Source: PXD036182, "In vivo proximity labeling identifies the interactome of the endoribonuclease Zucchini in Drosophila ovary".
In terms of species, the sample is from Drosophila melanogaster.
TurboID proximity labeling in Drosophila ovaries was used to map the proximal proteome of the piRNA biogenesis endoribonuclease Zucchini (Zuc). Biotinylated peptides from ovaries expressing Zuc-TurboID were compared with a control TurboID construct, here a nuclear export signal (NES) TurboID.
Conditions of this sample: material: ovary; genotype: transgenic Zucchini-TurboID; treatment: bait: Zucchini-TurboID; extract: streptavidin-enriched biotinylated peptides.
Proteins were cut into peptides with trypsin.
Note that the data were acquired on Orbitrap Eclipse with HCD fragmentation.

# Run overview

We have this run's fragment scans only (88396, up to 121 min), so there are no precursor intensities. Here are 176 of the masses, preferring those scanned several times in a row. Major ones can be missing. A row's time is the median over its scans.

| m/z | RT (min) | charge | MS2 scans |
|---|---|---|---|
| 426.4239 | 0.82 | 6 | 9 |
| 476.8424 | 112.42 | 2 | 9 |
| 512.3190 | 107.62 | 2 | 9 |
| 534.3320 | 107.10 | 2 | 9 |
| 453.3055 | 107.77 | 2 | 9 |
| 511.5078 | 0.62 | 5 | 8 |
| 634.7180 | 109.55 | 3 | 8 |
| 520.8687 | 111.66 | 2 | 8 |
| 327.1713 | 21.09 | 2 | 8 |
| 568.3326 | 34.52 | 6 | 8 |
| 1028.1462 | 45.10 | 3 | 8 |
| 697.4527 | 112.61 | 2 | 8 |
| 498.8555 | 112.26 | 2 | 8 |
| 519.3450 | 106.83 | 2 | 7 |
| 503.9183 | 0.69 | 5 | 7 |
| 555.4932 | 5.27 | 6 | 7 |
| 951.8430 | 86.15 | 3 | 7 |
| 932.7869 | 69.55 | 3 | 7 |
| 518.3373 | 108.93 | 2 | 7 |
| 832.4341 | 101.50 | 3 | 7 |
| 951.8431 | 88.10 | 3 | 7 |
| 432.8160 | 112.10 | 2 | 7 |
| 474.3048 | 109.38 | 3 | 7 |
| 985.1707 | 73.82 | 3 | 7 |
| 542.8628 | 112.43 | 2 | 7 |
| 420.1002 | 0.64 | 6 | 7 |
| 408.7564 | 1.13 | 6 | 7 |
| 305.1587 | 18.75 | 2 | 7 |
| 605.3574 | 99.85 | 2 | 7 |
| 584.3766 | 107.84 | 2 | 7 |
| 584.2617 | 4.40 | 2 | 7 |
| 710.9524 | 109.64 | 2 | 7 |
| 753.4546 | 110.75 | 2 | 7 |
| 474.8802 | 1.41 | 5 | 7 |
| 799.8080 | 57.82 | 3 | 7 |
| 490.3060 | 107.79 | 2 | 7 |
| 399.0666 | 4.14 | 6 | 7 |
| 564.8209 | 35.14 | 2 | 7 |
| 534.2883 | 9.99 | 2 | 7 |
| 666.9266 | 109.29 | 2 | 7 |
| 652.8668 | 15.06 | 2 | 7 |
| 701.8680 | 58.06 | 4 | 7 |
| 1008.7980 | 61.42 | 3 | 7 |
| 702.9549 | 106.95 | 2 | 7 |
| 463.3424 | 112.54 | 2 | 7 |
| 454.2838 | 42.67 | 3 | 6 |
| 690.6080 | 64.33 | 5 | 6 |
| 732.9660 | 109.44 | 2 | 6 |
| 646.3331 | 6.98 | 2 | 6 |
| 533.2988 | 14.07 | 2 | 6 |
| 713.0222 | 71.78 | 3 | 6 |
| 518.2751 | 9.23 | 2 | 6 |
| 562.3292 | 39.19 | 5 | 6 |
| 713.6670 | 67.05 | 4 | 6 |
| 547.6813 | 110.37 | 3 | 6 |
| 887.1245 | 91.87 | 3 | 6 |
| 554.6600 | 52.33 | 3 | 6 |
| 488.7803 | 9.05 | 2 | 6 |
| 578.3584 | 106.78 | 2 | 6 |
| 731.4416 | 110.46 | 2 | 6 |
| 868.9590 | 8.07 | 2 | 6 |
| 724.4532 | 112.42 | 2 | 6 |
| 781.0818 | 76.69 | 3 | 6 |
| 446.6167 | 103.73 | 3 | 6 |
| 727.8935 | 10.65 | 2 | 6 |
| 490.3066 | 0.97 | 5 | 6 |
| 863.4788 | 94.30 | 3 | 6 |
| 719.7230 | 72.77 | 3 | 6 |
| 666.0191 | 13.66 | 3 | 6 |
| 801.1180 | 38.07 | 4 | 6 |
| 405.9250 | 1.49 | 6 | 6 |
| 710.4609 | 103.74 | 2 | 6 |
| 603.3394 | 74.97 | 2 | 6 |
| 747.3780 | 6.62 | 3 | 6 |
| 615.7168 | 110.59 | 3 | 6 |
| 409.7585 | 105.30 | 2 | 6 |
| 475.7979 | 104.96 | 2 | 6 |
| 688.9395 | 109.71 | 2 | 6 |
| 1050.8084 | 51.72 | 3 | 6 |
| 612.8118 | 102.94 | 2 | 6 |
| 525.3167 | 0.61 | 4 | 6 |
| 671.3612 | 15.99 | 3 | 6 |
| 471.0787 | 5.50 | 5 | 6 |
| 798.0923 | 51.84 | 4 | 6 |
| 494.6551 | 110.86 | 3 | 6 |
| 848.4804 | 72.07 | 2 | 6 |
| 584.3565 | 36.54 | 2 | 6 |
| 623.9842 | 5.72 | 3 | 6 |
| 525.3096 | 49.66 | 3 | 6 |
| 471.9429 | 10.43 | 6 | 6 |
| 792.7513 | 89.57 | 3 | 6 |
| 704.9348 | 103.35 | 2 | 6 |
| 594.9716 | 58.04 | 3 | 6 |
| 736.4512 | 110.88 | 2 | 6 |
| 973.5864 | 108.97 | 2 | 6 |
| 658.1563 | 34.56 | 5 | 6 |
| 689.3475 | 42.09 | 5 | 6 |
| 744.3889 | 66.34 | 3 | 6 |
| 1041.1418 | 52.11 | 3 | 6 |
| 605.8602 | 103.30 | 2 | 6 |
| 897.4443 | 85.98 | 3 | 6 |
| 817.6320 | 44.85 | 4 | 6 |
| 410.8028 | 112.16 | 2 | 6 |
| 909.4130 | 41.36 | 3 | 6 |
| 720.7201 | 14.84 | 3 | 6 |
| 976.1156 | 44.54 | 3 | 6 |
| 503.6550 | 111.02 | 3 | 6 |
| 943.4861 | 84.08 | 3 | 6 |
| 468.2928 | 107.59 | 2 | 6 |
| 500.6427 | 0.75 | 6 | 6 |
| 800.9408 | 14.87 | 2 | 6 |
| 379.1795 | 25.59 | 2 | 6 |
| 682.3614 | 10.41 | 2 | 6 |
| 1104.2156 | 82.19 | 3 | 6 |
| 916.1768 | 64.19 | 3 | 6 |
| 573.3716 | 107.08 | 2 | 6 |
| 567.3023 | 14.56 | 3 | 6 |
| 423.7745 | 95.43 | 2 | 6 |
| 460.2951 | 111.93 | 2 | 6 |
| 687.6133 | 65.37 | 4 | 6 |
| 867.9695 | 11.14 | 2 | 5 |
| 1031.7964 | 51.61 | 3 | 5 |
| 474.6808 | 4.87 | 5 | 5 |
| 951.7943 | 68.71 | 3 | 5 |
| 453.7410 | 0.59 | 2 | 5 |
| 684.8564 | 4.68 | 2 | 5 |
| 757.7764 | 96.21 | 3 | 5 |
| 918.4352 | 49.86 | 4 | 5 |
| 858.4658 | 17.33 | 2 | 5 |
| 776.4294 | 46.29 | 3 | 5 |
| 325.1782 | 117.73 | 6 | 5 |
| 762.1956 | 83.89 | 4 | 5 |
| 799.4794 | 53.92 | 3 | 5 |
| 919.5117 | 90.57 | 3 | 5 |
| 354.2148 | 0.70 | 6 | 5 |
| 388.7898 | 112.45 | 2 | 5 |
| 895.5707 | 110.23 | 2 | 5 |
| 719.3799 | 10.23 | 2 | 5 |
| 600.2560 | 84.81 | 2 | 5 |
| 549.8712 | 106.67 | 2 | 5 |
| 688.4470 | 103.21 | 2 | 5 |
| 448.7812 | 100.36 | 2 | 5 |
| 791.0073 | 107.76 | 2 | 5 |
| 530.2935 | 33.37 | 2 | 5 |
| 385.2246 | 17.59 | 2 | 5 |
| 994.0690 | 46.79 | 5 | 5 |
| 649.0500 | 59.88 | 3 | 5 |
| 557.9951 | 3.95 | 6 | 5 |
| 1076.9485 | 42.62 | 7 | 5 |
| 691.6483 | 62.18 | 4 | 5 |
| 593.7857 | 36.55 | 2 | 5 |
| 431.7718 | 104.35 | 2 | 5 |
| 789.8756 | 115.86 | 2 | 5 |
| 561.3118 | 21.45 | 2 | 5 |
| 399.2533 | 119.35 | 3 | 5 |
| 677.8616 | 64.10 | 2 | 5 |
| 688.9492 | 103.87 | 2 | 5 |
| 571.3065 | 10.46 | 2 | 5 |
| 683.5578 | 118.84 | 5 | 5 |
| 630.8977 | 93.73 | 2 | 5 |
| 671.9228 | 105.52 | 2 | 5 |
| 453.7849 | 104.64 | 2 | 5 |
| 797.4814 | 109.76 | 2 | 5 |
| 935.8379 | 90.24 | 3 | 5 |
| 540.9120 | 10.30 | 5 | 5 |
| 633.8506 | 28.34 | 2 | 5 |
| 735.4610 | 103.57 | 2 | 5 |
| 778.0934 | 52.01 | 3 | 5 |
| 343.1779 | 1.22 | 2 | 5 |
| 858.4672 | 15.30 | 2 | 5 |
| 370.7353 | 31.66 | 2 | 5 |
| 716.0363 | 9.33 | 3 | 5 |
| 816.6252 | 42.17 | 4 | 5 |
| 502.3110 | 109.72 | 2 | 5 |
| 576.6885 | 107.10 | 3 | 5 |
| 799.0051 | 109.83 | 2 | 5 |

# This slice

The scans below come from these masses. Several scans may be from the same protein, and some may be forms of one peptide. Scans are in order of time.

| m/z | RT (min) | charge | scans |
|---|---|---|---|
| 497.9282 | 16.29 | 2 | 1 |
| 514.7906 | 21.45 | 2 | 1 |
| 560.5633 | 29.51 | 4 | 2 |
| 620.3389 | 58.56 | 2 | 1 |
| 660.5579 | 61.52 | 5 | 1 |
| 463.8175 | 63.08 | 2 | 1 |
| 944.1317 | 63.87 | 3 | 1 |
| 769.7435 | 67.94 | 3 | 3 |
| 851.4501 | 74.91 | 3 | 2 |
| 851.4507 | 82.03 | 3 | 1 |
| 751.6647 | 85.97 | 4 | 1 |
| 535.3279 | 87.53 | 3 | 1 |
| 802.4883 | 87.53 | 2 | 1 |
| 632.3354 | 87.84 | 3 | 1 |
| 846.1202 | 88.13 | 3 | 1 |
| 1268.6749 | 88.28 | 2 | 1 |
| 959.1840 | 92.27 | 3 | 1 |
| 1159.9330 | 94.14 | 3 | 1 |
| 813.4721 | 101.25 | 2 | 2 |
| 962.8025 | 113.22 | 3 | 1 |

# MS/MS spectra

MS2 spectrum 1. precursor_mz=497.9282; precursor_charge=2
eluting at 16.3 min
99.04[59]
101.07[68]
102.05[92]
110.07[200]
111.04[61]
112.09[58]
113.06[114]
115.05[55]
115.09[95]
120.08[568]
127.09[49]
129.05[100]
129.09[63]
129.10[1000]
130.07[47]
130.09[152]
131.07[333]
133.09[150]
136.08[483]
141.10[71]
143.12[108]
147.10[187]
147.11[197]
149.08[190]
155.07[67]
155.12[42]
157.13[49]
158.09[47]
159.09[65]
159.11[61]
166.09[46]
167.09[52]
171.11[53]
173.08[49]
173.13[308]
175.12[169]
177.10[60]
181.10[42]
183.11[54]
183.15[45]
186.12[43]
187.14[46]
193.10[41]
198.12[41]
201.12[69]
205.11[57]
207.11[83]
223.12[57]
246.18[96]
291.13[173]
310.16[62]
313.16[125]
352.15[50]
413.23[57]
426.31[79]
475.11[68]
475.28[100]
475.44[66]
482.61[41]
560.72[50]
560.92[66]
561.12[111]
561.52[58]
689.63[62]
Fragment matches: no ion series assigned
Putative peptide: not identified

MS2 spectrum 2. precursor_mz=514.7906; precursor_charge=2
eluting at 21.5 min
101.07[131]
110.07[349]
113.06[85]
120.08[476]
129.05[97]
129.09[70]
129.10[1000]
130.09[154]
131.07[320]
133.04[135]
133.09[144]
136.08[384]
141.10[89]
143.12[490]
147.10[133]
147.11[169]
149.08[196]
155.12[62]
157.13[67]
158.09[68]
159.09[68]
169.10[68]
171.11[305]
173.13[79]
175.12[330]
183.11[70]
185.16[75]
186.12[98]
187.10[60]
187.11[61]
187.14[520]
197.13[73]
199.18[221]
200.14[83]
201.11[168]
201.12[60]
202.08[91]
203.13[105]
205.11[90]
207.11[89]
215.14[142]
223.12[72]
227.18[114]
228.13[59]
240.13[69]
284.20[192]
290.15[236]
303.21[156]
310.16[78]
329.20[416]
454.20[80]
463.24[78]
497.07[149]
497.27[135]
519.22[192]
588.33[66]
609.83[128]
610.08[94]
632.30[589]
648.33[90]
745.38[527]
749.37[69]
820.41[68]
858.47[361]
Fragment matches:
mz,ion
175.12,y1
290.15,y2
519.22,y4
632.30,y5
745.38,y6
858.47,y7
171.11,b2
284.20,b3
158.09,y1-NH3
143.12,a2
Putative peptide: AVIILNDDR
Conf.: 0.95
Close rivals: none found

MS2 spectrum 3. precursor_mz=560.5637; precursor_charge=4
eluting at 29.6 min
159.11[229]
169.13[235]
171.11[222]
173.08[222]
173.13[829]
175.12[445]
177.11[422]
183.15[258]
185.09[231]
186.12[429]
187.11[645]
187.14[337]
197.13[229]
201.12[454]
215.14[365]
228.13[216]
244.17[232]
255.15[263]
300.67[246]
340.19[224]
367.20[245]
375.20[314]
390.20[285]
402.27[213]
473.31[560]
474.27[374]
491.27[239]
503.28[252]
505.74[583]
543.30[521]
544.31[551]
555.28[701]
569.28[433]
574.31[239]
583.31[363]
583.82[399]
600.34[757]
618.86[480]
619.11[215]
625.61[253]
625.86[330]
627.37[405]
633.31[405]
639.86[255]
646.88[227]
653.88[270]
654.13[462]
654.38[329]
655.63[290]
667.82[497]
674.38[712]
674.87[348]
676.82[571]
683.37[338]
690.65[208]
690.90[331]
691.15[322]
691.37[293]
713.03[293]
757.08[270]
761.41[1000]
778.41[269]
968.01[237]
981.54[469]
Fragment matches:
mz,ion
175.12,y1
474.27,y4
674.38,y6
761.41,y7
981.54,b9
491.27,b9++
583.31,b11++
639.86,b12++
683.37,b13++
255.15,y2-NH3
574.31,b11-H2O++
583.82,b11++ isotope
Putative peptide: KPTKPSQDVPSISLSISTTPR
Conf.: 0.90
Close rivals: none found

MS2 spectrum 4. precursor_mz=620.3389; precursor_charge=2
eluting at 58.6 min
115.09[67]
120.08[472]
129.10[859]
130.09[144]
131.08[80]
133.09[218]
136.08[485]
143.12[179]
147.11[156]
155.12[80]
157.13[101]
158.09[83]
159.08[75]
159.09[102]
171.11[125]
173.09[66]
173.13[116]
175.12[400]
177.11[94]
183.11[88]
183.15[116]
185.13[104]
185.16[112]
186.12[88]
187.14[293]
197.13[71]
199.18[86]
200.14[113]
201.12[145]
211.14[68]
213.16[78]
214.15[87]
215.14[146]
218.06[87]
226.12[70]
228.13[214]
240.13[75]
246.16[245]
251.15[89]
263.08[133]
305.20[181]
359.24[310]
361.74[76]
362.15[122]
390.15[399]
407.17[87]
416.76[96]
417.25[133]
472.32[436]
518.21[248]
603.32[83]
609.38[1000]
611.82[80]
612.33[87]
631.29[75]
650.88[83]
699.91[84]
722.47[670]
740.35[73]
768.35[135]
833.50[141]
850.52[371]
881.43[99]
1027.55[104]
Fragment matches:
mz,ion
175.12,y1
246.16,y2
359.24,y3
472.32,y4
609.38,y5
305.20,y5++
722.47,y6
361.74,y6++
850.52,y7
390.15,b3
518.21,b4
631.29,b5
768.35,b6
881.43,b7
158.09,y1-NH3
833.50,y7-NH3
417.25,y7-NH3++
263.08,a2
362.15,a3
740.35,a6
611.82,p-NH3++
157.13,int(IA-CO)
185.13,int(IA)
200.14,int(VQ-CO)
228.13,int(VQ)
251.15,int(LH)
120.08,imm. F
612.33,p-NH3++ isotope
Putative peptide: C(pyrocam)FVQLHLIAR
Conf.: 0.70
Close rivals: none found

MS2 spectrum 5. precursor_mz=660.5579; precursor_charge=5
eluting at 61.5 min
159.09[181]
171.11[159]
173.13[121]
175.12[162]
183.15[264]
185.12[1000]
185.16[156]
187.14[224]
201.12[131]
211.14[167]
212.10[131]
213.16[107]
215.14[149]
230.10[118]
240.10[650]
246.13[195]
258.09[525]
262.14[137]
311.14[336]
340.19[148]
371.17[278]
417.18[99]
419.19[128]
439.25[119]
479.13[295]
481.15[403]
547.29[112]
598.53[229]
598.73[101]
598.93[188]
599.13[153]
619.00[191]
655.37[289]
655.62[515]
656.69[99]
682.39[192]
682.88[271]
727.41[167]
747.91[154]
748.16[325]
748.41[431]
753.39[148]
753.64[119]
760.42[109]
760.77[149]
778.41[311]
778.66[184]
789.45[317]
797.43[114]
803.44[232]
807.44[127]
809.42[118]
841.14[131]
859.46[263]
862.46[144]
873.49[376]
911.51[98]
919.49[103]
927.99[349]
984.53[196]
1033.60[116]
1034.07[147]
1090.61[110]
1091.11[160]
Fragment matches:
mz,ion
262.14,y2
859.46,y15++
927.99,y16++
619.00,y16+++
984.53,y17++
656.69,y17+++
1034.07,y18++
1090.61,y19++
727.41,y19+++
803.44,y21+++
841.14,y22+++
873.49,y23+++
598.53,y26^5
240.10,b2
311.14,b3
919.49,y16-NH3++
212.10,a2
340.19,int(PLE)
371.17,int(PC(cam)I)
439.25,int(PLEV)
598.73,y26^5 isotope
598.93,y26^5 2nd isotope
599.13,y26^5 3rd isotope
1091.11,y19++ isotope
Putative peptide: (pyro)-QQAPC(cam)IPLEVLVLHGVSQERIIRSKSDDK
Conf.: 0.90
Close rivals: none found

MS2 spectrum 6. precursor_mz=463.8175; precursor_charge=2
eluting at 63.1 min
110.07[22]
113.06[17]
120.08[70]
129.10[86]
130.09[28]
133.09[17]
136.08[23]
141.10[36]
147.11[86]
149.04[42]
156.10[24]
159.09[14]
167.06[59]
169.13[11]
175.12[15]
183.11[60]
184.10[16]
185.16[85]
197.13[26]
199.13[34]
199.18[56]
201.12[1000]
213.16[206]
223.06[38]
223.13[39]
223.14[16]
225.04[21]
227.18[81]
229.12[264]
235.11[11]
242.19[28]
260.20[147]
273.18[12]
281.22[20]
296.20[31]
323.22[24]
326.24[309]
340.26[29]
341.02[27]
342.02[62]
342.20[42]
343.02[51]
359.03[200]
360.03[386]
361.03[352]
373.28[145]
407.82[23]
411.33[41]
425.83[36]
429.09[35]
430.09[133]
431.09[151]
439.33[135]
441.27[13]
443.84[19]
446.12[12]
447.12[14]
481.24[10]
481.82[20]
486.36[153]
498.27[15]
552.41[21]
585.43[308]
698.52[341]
Fragment matches:
mz,ion
147.11,y1
260.20,y2
373.28,y3
486.36,y4
585.43,y5
698.52,y6
229.12,b2
342.20,b3
441.27,b4
129.10,y1-H2O
130.09,y1-NH3
242.19,y2-H2O
201.12,a2
185.16,int(IV-CO)
199.18,int(LI-CO)
213.16,int(IV)
227.18,int(LI)
326.24,int(LIV)
340.26,int(ILL)
439.33,int(LIVI)
Putative peptide: DLIVILLK
Conf.: 0.99
Close rivals: none found

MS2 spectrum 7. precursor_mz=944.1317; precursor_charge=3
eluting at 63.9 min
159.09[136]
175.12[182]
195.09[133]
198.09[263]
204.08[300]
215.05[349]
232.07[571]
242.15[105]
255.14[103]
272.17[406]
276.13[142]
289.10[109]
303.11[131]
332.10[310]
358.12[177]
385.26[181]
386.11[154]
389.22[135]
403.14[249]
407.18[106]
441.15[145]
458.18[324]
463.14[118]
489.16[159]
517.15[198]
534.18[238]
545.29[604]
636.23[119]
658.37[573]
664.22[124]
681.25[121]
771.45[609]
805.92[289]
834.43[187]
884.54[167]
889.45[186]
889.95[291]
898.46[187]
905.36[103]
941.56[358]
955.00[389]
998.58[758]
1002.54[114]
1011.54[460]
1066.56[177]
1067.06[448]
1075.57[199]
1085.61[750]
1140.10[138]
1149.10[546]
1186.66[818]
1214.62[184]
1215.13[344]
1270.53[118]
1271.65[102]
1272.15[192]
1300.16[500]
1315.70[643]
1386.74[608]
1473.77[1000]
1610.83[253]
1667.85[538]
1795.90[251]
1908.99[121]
Fragment matches:
mz,ion
175.12,y1
272.17,y2
385.26,y3
545.29,y4
658.37,y5
771.45,y6
884.54,y7
941.56,y8
998.58,y9
1085.61,y10
1186.66,y11
1315.70,y12
1386.74,y13
1473.77,y14
1610.83,y15
805.92,y15++
1667.85,y16
834.43,y16++
1795.90,y17
898.46,y17++
1908.99,y18
955.00,y18++
1011.54,y19++
1075.57,y20++
1149.10,y21++
1214.62,y22++
1271.65,y23++
1300.16,y24++
232.07,b2
289.10,b3
403.14,b4
534.18,b5
681.25,b6
255.14,y2-NH3
889.45,y17-H2O++
889.95,y17-NH3++
1002.54,y19-H2O++
1066.56,y20-H2O++
1067.06,y20-NH3++
1140.10,y21-H2O++
386.11,b4-NH3
517.15,b5-NH3
664.22,b6-NH3
905.36,b8-NH3
204.08,a2
195.09,int(GH)
242.15,int(QL)
276.13,int(FQ)
303.11,int(GNM)
332.10,int(C(cam)GN)
389.22,int(FQL)
407.18,int(MFQ)
463.14,int(C(cam)GNM)
1215.13,y22++ isotope
1272.15,y23++ isotope
Putative peptide: AC(cam)GNMFQLLQGHSAETSGGLLIC(cam)LPR
Conf.: 0.99
Close rivals: none found

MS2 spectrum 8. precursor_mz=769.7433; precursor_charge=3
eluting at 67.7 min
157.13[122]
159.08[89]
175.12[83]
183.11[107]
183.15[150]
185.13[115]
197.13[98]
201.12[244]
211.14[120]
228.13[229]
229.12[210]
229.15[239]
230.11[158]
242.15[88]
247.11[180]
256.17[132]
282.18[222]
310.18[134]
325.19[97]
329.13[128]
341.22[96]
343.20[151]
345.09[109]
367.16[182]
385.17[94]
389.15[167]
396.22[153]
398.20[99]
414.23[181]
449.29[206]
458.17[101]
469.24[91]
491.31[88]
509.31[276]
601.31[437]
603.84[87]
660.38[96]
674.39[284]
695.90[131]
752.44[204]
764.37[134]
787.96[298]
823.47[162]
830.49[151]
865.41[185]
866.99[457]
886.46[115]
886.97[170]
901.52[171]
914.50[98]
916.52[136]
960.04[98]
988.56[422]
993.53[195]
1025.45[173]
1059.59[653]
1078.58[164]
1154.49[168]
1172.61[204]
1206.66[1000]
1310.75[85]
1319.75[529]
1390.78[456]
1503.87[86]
Fragment matches:
mz,ion
310.18,y2
674.39,y6
830.49,y7
901.52,y8
988.56,y9
1059.59,y10
1206.66,y11
603.84,y11++
1319.75,y12
660.38,y12++
1390.78,y13
695.90,y13++
1503.87,y14
752.44,y14++
787.96,y15++
823.47,y16++
866.99,y17++
916.52,y18++
960.04,y19++
229.12,b2
389.15,b3
458.17,b4-H2O
201.12,a2
157.13,int(AL-CO)
159.08,int(SA)
185.13,int(AL)
230.11,int(SAA)
256.17,int(AAL)
343.20,int(SAAL)
Putative peptide: LDC(cam)SVSAALAIFASARPPGIYK
Conf.: 0.99
Close rivals: none found
Likely co-fragmented peptide: STGAALSIAVGLLEC(cam)TYPNTGGR, charge 3, m/z 770.06; its peaks: y1 175.12, y6 601.31, y7 764.37, y8 865.41, y9 1025.45, y10 1154.49

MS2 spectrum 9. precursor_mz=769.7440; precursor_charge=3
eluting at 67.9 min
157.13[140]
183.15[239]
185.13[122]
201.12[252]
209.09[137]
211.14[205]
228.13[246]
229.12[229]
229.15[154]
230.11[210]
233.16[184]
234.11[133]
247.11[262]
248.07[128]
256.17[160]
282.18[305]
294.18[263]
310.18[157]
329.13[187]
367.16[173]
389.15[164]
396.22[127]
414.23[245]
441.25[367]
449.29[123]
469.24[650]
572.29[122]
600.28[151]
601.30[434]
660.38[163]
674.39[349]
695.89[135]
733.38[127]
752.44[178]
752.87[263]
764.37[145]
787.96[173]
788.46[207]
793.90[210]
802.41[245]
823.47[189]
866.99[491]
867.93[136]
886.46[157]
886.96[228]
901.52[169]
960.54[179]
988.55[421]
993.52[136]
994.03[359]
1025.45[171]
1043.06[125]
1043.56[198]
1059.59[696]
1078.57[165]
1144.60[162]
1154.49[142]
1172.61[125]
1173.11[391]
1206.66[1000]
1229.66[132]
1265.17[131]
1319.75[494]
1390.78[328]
Same precursor as scan 8 and at about the same time. The peaks in common include scan 8's y12, y12++, y13, y13++, y14++, y15++, y16++ and y17++.
Fragment matches:
mz,ion
310.18,y2
674.39,y6
901.52,y8
988.55,y9
1059.59,y10
1206.66,y11
1319.75,y12
660.38,y12++
1390.78,y13
695.89,y13++
752.44,y14++
787.96,y15++
823.47,y16++
866.99,y17++
229.12,b2
389.15,b3
201.12,a2
230.11,int(SAA)
256.17,int(AAL)
788.46,y15++ isotope
Putative peptide: LDC(cam)SVSAALAIFASARPPGIYK
Conf.: 0.99
Close rivals: none found
Likely co-fragmented peptide: STGAALSIAVGLLEC(cam)TYPNTGGR, charge 3, m/z 770.06; its peaks: y6 601.30, y7 764.37, y9 1025.45, y10 1154.49

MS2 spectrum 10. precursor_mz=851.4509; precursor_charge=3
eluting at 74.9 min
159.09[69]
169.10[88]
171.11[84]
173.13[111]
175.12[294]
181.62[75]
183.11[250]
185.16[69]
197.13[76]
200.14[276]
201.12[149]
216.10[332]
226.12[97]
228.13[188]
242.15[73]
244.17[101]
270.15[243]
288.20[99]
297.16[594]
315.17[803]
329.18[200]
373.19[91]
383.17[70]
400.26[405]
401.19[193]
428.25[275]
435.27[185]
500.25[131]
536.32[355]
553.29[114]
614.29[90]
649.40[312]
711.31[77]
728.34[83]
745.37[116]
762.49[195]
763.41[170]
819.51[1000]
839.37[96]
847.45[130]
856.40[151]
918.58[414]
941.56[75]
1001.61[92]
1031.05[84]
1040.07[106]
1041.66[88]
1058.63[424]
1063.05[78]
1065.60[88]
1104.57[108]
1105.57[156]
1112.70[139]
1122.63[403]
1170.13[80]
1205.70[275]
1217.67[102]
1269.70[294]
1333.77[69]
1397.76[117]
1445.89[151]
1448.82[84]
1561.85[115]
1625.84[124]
Fragment matches:
mz,ion
175.12,y1
288.20,y2
435.27,y3
536.32,y4
649.40,y5
762.49,y6
819.51,y7
918.58,y8
1065.60,y9
1122.63,y10
1269.70,y11
1397.76,y12
1625.84,y14
1063.05,y19++
201.12,b2
315.17,b3
428.25,b4
1001.61,y9-CH4SO
1058.63,y10-CH4SO
1205.70,y11-CH4SO
1333.77,y12-CH4SO
1561.85,y14-CH4SO
1031.05,y19-CH4SO++
183.11,b2-H2O
297.16,b3-H2O
173.13,a2
400.26,a4
169.10,int(PA)
171.11,int(GL)
200.14,int(NI-CO)
216.10,int(TN)
228.13,int(NI)
270.15,int(PAT)
329.18,int(TNI)
401.19,int(PATM)
500.25,int(PATMV)
614.29,int(PATMVN)
Putative peptide: VTNIPATMVNNQFGM(ox)VGLLTFIR
Conf.: 0.99
Close rivals: none found

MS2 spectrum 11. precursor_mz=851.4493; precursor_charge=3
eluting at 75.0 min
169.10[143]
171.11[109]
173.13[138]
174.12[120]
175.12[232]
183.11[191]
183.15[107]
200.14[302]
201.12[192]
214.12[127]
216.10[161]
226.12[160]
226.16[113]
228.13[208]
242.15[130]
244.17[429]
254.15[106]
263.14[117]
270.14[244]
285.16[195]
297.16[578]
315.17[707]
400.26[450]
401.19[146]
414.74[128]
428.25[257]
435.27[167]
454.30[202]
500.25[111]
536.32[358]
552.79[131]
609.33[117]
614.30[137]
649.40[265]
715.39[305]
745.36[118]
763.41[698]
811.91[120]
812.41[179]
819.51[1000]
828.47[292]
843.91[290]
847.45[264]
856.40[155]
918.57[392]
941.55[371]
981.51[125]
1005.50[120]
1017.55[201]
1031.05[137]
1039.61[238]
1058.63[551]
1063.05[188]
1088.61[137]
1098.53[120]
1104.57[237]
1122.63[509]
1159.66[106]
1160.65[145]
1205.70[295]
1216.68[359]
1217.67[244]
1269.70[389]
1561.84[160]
The same precursor as scan 10 and at about the same time. The peaks in common include that scan's y3, y4, y5, y7, y8, y10, y11 and y19++.
Fragment matches:
mz,ion
175.12,y1
435.27,y3
536.32,y4
649.40,y5
819.51,y7
918.57,y8
1122.63,y10
1269.70,y11
1063.05,y19++
201.12,b2
315.17,b3
428.25,b4
1058.63,y10-CH4SO
1205.70,y11-CH4SO
1561.84,y14-CH4SO
1031.05,y19-CH4SO++
183.11,b2-H2O
297.16,b3-H2O
173.13,a2
400.26,a4
270.14,int(PAT)
401.19,int(PATM)
500.25,int(PATMV)
614.30,int(PATMVN)
Putative peptide: VTNIPATMVNNQFGM(ox)VGLLTFIR
Conf.: 0.99
Close rivals: none found

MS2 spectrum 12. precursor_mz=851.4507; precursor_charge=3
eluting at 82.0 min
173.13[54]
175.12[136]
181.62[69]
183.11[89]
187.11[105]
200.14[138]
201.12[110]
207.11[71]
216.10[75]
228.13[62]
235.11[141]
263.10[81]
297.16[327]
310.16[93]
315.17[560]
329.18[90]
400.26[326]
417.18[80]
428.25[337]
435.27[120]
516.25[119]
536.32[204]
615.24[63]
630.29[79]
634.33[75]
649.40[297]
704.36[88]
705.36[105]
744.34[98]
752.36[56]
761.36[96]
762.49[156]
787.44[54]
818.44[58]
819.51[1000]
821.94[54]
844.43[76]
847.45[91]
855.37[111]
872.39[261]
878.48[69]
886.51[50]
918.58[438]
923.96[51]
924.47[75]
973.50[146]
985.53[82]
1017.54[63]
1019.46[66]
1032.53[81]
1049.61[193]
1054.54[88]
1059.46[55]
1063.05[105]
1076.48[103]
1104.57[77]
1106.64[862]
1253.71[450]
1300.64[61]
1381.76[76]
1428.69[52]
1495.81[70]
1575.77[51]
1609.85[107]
Same precursor as scan 10, but 7 min later. A modification may sit on another residue here, which would move the fragments between the two sites. Recurring here: that scan's y1, y3, y4, y5, y6, y7, y8 and y19++.
Fragment matches:
mz,ion
175.12,y1
435.27,y3
536.32,y4
649.40,y5
762.49,y6
819.51,y7
918.58,y8
1049.61,y9
1106.64,y10
1253.71,y11
1381.76,y12
1495.81,y13
1609.85,y14
1063.05,y19++
201.12,b2
315.17,b3
428.25,b4
844.43,b8
1054.54,y19-NH3++
183.11,b2-H2O
297.16,b3-H2O
1428.69,b13-H2O
173.13,a2
400.26,a4
200.14,int(NI-CO)
216.10,int(TN)
228.13,int(NI)
329.18,int(TNI)
417.18,int(PATM(ox))
516.25,int(PATM(ox)V)
630.29,int(PATM(ox)VN)
Putative peptide: VTNIPATM(ox)VNNQFGMVGLLTFIR
Conf.: 0.99
Close rivals: none found

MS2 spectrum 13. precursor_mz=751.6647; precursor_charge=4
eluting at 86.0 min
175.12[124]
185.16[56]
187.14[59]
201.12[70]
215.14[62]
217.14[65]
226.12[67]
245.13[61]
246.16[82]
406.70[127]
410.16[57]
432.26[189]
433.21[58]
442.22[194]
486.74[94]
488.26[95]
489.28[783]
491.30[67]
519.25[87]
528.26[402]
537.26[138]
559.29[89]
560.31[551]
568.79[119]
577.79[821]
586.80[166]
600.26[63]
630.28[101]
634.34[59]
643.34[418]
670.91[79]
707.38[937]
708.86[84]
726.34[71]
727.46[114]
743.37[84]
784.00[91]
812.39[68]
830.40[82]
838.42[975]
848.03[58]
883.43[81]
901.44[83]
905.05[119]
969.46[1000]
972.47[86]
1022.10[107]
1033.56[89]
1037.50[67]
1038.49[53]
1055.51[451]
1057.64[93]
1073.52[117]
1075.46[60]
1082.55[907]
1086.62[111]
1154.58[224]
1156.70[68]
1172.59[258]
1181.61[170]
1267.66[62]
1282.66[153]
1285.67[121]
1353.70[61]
Fragment matches:
mz,ion
1057.64,y9
1156.70,y10
670.91,y12++
727.46,y13++
784.00,y14++
848.03,y15++
905.05,y16++
1022.10,y18++
1086.62,y19++
600.26,b6-H2O
Putative peptide: SSQESVTLESFNQLLAIVGKLELNQKK
Conf.: 0.90
Close rivals: none found

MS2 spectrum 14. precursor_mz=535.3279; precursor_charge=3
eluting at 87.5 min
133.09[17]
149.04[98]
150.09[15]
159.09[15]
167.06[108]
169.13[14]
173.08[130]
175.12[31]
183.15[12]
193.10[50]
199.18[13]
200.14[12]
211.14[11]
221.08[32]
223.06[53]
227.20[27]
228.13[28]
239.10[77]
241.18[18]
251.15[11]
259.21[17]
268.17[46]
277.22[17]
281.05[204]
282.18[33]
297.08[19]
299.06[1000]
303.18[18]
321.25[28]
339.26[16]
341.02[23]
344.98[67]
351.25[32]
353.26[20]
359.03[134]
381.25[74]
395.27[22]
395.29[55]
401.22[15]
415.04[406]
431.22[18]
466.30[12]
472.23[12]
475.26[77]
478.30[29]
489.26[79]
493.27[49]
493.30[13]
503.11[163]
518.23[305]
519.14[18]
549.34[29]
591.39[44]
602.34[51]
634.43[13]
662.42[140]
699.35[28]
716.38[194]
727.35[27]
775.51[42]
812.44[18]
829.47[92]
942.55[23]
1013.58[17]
Fragment matches:
mz,ion
175.12,y1
303.18,y2
489.26,y3
602.34,y4
716.38,y5
829.47,y6
942.55,y7
1013.58,y8
268.17,b3
381.25,b4
478.30,b5
591.39,b6
662.42,b7
775.51,b8
472.23,y3-NH3
699.35,y5-NH3
812.44,y6-NH3
169.13,a2
353.26,a4
634.43,a7
282.18,int(ALP)
395.27,int(ALPL)
159.09,imm. W
Putative peptide: PVALPLAIINIWQR
Conf.: 0.99
Close rivals: none found

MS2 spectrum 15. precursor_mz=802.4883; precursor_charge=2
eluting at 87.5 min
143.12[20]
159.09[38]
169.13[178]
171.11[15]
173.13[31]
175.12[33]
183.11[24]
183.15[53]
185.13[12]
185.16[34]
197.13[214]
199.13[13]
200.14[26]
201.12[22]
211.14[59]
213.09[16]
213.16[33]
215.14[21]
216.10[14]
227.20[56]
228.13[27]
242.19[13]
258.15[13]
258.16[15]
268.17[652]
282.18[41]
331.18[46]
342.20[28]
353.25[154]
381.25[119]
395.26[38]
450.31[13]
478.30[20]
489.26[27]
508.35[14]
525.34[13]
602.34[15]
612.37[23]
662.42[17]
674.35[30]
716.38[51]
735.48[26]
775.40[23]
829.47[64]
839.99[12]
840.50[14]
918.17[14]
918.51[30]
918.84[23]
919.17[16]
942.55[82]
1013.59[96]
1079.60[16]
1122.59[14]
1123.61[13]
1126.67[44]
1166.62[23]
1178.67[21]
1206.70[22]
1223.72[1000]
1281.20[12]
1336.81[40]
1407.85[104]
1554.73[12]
The same neutral mass as scan 14, in a different charge state and at about the same time. Shared peaks include scan 14's b7, y1, y3, y4, y5, y6, y7 and y8.
Fragment matches:
mz,ion
175.12,y1
489.26,y3
602.34,y4
716.38,y5
829.47,y6
942.55,y7
1013.59,y8
1126.67,y9
1223.72,y10
612.37,y10++
1336.81,y11
1407.85,y12
197.13,b2
268.17,b3
381.25,b4
478.30,b5
662.42,b7
1206.70,y10-NH3
169.13,a2
353.25,a4
450.31,a5
143.12,int(VA-CO)
171.11,int(VA)
183.15,int(LP-CO)
185.13,int(AL)
200.14,int(IN-CO)
211.14,int(LP)
228.13,int(IN)
282.18,int(ALP)
395.26,int(ALPL)
508.35,int(PLAII)
159.09,imm. W
Putative peptide: PVALPLAIINIWQR
Conf.: 0.99
Close rivals: none found

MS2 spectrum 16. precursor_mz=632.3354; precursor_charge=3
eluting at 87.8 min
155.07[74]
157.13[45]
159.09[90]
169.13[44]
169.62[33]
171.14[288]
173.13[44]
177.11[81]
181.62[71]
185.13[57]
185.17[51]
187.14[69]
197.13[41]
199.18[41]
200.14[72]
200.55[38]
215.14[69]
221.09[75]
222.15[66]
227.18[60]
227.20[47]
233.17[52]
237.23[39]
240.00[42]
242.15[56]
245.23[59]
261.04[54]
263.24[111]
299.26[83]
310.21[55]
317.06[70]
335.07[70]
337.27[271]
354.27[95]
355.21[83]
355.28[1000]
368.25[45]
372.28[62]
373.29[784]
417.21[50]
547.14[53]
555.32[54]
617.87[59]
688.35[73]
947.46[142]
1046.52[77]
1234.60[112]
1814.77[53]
Fragment matches:
mz,ion
355.21,y3
688.35,y5
947.46,y7
1046.52,y8
1234.60,y10
221.09,b2
200.14,y2-H2O
417.21,b4-H2O
159.09,imm. W
Putative peptide: YGITLISTVMQFWHAK
Conf.: 0.90
Close rivals: none found

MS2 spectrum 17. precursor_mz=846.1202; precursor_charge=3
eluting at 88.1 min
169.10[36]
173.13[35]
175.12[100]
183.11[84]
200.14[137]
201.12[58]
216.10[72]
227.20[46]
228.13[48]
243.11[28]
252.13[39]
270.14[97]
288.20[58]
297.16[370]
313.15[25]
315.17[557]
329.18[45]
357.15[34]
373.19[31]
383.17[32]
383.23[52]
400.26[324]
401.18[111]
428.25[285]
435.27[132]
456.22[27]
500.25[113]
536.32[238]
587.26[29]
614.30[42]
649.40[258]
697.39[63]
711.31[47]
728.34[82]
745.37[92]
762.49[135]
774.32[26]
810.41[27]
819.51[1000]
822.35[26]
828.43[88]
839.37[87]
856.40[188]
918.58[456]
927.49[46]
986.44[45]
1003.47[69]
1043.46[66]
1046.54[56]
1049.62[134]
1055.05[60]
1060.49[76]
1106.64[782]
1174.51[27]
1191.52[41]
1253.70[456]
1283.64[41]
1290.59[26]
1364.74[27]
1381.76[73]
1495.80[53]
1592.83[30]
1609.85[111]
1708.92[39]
Against scan 11, this peptide measures about 15.99 Da lighter. Shared peaks include that scan's b3, b4, y1, y3, y4, y5, y7 and y8. Moved by the same mass, divided by the ion's charge: scan 11's y10 to 1106.64, y11 to 1253.70, y19++ to 1055.05.
Fragment matches:
mz,ion
175.12,y1
288.20,y2
435.27,y3
536.32,y4
649.40,y5
762.49,y6
819.51,y7
918.58,y8
1049.62,y9
1106.64,y10
1253.70,y11
1381.76,y12
1495.80,y13
1609.85,y14
1708.92,y15
1055.05,y19++
201.12,b2
315.17,b3
428.25,b4
697.39,b7
828.43,b8
927.49,b9
1283.64,b12
1364.74,y12-NH3
1592.83,y14-NH3
1046.54,y19-NH3++
183.11,b2-H2O
297.16,b3-H2O
810.41,b8-H2O
173.13,a2
400.26,a4
169.10,int(PA)
200.14,int(NI-CO)
216.10,int(TN)
228.13,int(NI)
243.11,int(NQ)
252.13,int(PAT-H2O)
270.14,int(PAT)
329.18,int(TNI)
357.15,int(NNQ)
383.23,int(IPAT)
401.18,int(PATM)
456.22,int(VNNQ)
500.25,int(PATMV)
614.30,int(PATMVN)
Putative peptide: VTNIPATMVNNQFGMVGLLTFIR
Conf.: 0.99
Close rivals: none found

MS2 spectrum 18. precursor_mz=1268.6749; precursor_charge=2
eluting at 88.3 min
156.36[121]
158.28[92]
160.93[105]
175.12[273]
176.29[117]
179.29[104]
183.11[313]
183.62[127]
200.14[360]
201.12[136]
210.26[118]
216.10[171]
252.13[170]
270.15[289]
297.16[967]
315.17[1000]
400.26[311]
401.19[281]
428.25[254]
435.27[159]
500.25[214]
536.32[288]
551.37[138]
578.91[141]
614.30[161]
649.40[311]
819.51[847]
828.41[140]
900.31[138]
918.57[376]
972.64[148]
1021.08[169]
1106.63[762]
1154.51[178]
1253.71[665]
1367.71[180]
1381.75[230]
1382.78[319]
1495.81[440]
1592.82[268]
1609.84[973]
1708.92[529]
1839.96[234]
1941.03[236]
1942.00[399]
The same neutral mass as scan 17, in a different charge state and at about the same time. Recurring here: scan 17's y7, y8, y10, y11, y12, y13, y14 and y15.
Fragment matches:
mz,ion
175.12,y1
435.27,y3
536.32,y4
649.40,y5
819.51,y7
918.57,y8
1106.63,y10
1253.71,y11
1381.75,y12
1495.81,y13
1609.84,y14
1708.92,y15
1839.96,y16
201.12,b2
315.17,b3
428.25,b4
1592.82,y14-NH3
183.11,b2-H2O
297.16,b3-H2O
400.26,a4
216.10,int(TN)
252.13,int(PAT-H2O)
270.15,int(PAT)
401.19,int(PATM)
500.25,int(PATMV)
614.30,int(PATMVN)
Putative peptide: VTNIPATMVNNQFGMVGLLTFIR
Conf.: 0.99
Close rivals: none found

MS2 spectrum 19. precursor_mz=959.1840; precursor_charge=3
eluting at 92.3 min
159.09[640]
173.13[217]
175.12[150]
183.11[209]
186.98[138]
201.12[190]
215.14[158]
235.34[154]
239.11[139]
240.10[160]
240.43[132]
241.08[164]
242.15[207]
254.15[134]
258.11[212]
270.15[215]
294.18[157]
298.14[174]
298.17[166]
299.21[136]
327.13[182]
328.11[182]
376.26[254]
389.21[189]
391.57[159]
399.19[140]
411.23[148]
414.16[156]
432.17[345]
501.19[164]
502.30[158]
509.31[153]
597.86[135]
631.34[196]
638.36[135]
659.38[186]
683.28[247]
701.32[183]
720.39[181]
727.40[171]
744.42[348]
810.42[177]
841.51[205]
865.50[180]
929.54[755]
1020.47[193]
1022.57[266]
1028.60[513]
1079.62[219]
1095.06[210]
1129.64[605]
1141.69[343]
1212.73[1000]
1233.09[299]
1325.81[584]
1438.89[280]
Compared with scan 13, this peptide measures about 128.10 Da lighter. Moved by the same mass, divided by the ion's charge: scan 13's y9 to 929.54 (y8 here), y10 to 1028.60 (y9 here), y19++ to 1022.57 (y18++ here).
Fragment matches:
mz,ion
389.21,y3
502.30,y4
631.34,y5
744.42,y6
929.54,y8
1028.60,y9
1141.69,y10
1212.73,y11
1325.81,y12
1438.89,y13
1022.57,y18++
1129.64,y20++
432.17,b4
727.40,y6-NH3
597.86,y11-H2O++
414.16,b4-H2O
501.19,b5-H2O
173.13,int(VT-CO)
183.11,int(VT-H2O)
201.12,int(VT)
215.14,int(TL)
240.10,int(QE-H2O)
242.15,int(QL)
258.11,int(QE)
299.21,int(GKL)
Putative peptide: SSQESVTLESFNQLLAIVGKLELNQK
Conf.: 0.99
Close rivals: none found

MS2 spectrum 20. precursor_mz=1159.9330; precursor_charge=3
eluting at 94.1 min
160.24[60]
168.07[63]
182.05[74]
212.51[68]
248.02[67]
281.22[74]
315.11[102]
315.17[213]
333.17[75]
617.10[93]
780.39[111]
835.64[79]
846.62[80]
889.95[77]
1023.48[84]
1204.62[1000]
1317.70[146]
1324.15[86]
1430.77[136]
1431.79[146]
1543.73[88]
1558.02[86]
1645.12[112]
Fragment matches:
mz,ion
780.39,y6
1204.62,y10
1317.70,y11
1430.77,y12
315.17,b3
1431.79,y12 isotope
Putative peptide: SVQYPPVGLLSSC(cam)LNVC(cam)TALLPLVDEEIFSR picked at isotope +1
Conf.: 0.60
Close rivals: none found

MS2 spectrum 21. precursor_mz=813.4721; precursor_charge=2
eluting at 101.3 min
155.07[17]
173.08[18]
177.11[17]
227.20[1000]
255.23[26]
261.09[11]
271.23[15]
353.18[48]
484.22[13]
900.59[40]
Fragment matches:
mz,ion
900.59,y8
353.18,b3
484.22,b4
Putative peptide: (pyro)-QIQMEIPGLIFLLK
Conf.: 0.60
Close rivals: none found

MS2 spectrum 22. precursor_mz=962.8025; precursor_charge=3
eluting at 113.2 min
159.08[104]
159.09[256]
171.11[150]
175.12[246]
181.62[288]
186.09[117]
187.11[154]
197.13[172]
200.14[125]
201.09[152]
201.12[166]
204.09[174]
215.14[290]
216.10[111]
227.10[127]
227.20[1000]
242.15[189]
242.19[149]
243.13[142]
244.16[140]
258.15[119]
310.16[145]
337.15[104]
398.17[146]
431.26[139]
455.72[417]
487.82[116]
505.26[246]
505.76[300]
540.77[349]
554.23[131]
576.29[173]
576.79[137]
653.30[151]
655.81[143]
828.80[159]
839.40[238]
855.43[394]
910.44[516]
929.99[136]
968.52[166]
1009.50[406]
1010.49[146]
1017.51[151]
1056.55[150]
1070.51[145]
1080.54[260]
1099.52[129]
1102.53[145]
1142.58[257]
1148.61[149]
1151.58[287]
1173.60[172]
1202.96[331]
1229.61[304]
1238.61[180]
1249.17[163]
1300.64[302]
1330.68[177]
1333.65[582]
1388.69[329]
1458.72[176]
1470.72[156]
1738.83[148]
Fragment matches:
mz,ion
431.26,y5
855.43,y8
968.52,y9
1142.58,y11
1229.61,y12
1300.64,y13
1458.72,y15
554.23,b5
653.30,b6
839.40,b8
910.44,b9
455.72,b9++
1009.50,b10
505.26,b10++
1080.54,b11
540.77,b11++
1151.58,b12
576.29,b12++
1238.61,b13
200.14,y2-H2O
201.12,y2-NH3
242.15,int(AVA)
258.15,int(SVA)
505.76,b10++ isotope
Putative peptide: HSTNNVSVAVAASTSASASSSLYNFAAAAK picked at isotope +2
Conf.: 0.90
Close rivals: none found

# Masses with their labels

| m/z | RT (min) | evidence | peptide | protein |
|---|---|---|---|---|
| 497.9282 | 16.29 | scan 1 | unknown | - |
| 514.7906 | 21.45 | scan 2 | AVIILNDDR | tyf |
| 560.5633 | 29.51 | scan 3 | KPTKPSQDVPSISLSISTTPR | tyf |
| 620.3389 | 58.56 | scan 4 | C(pyrocam)FVQLHLIAR (uncertain) | Nup188, if the peptide is right |
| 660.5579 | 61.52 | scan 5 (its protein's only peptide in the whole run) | (pyro)-QQAPC(cam)IPLEVLVLHGVSQERIIRSKSDDK | sicily (rests on one peptide) |
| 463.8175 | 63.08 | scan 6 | DLIVILLK | Nup188 |
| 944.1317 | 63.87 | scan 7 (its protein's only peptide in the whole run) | AC(cam)GNMFQLLQGHSAETSGGLLIC(cam)LPR | Sps1 (rests on one peptide) |
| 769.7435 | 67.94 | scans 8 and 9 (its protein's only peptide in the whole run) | LDC(cam)SVSAALAIFASARPPGIYK | mRNA-cap (rests on one peptide) |
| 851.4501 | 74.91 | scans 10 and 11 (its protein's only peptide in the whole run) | VTNIPATMVNNQFGM(ox)VGLLTFIR | Rga (rests on one peptide) |
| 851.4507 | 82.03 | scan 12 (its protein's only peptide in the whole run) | VTNIPATM(ox)VNNQFGMVGLLTFIR | Rga (rests on one peptide) |
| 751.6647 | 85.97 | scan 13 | SSQESVTLESFNQLLAIVGKLELNQKK | Iris |
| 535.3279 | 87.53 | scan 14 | PVALPLAIINIWQR | CG7601 |
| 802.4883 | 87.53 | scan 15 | PVALPLAIINIWQR | CG7601 |
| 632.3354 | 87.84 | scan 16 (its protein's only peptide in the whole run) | YGITLISTVMQFWHAK | Idua (rests on one peptide) |
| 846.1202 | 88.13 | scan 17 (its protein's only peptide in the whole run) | VTNIPATMVNNQFGMVGLLTFIR | Rga (rests on one peptide) |
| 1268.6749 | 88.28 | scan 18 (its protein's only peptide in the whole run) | VTNIPATMVNNQFGMVGLLTFIR | Rga (rests on one peptide) |
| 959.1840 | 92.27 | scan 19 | SSQESVTLESFNQLLAIVGKLELNQK | Iris |
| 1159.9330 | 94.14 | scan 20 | SVQYPPVGLLSSC(cam)LNVC(cam)TALLPLVDEEIFSR picked at isotope +1 (uncertain) | Nup188, if the peptide is right |
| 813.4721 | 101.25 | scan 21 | (pyro)-QIQMEIPGLIFLLK (uncertain) | Nup188, if the peptide is right |
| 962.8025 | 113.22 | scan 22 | HSTNNVSVAVAASTSASASSSLYNFAAAAK picked at isotope +2 | tyf |

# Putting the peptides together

- Scans 2, 3 and 22: 3 peptides of Twenty-four, isoform B (tyf, Q9W4M7). These scans cover residues 1340-1369, 1458-1478 and 1532-1540 of its 1911 residues.
- Scans 13 and 19: 2 peptides of Iris (Iris, Q30CR0). These scans cover residues 430-456 of its 531 residues.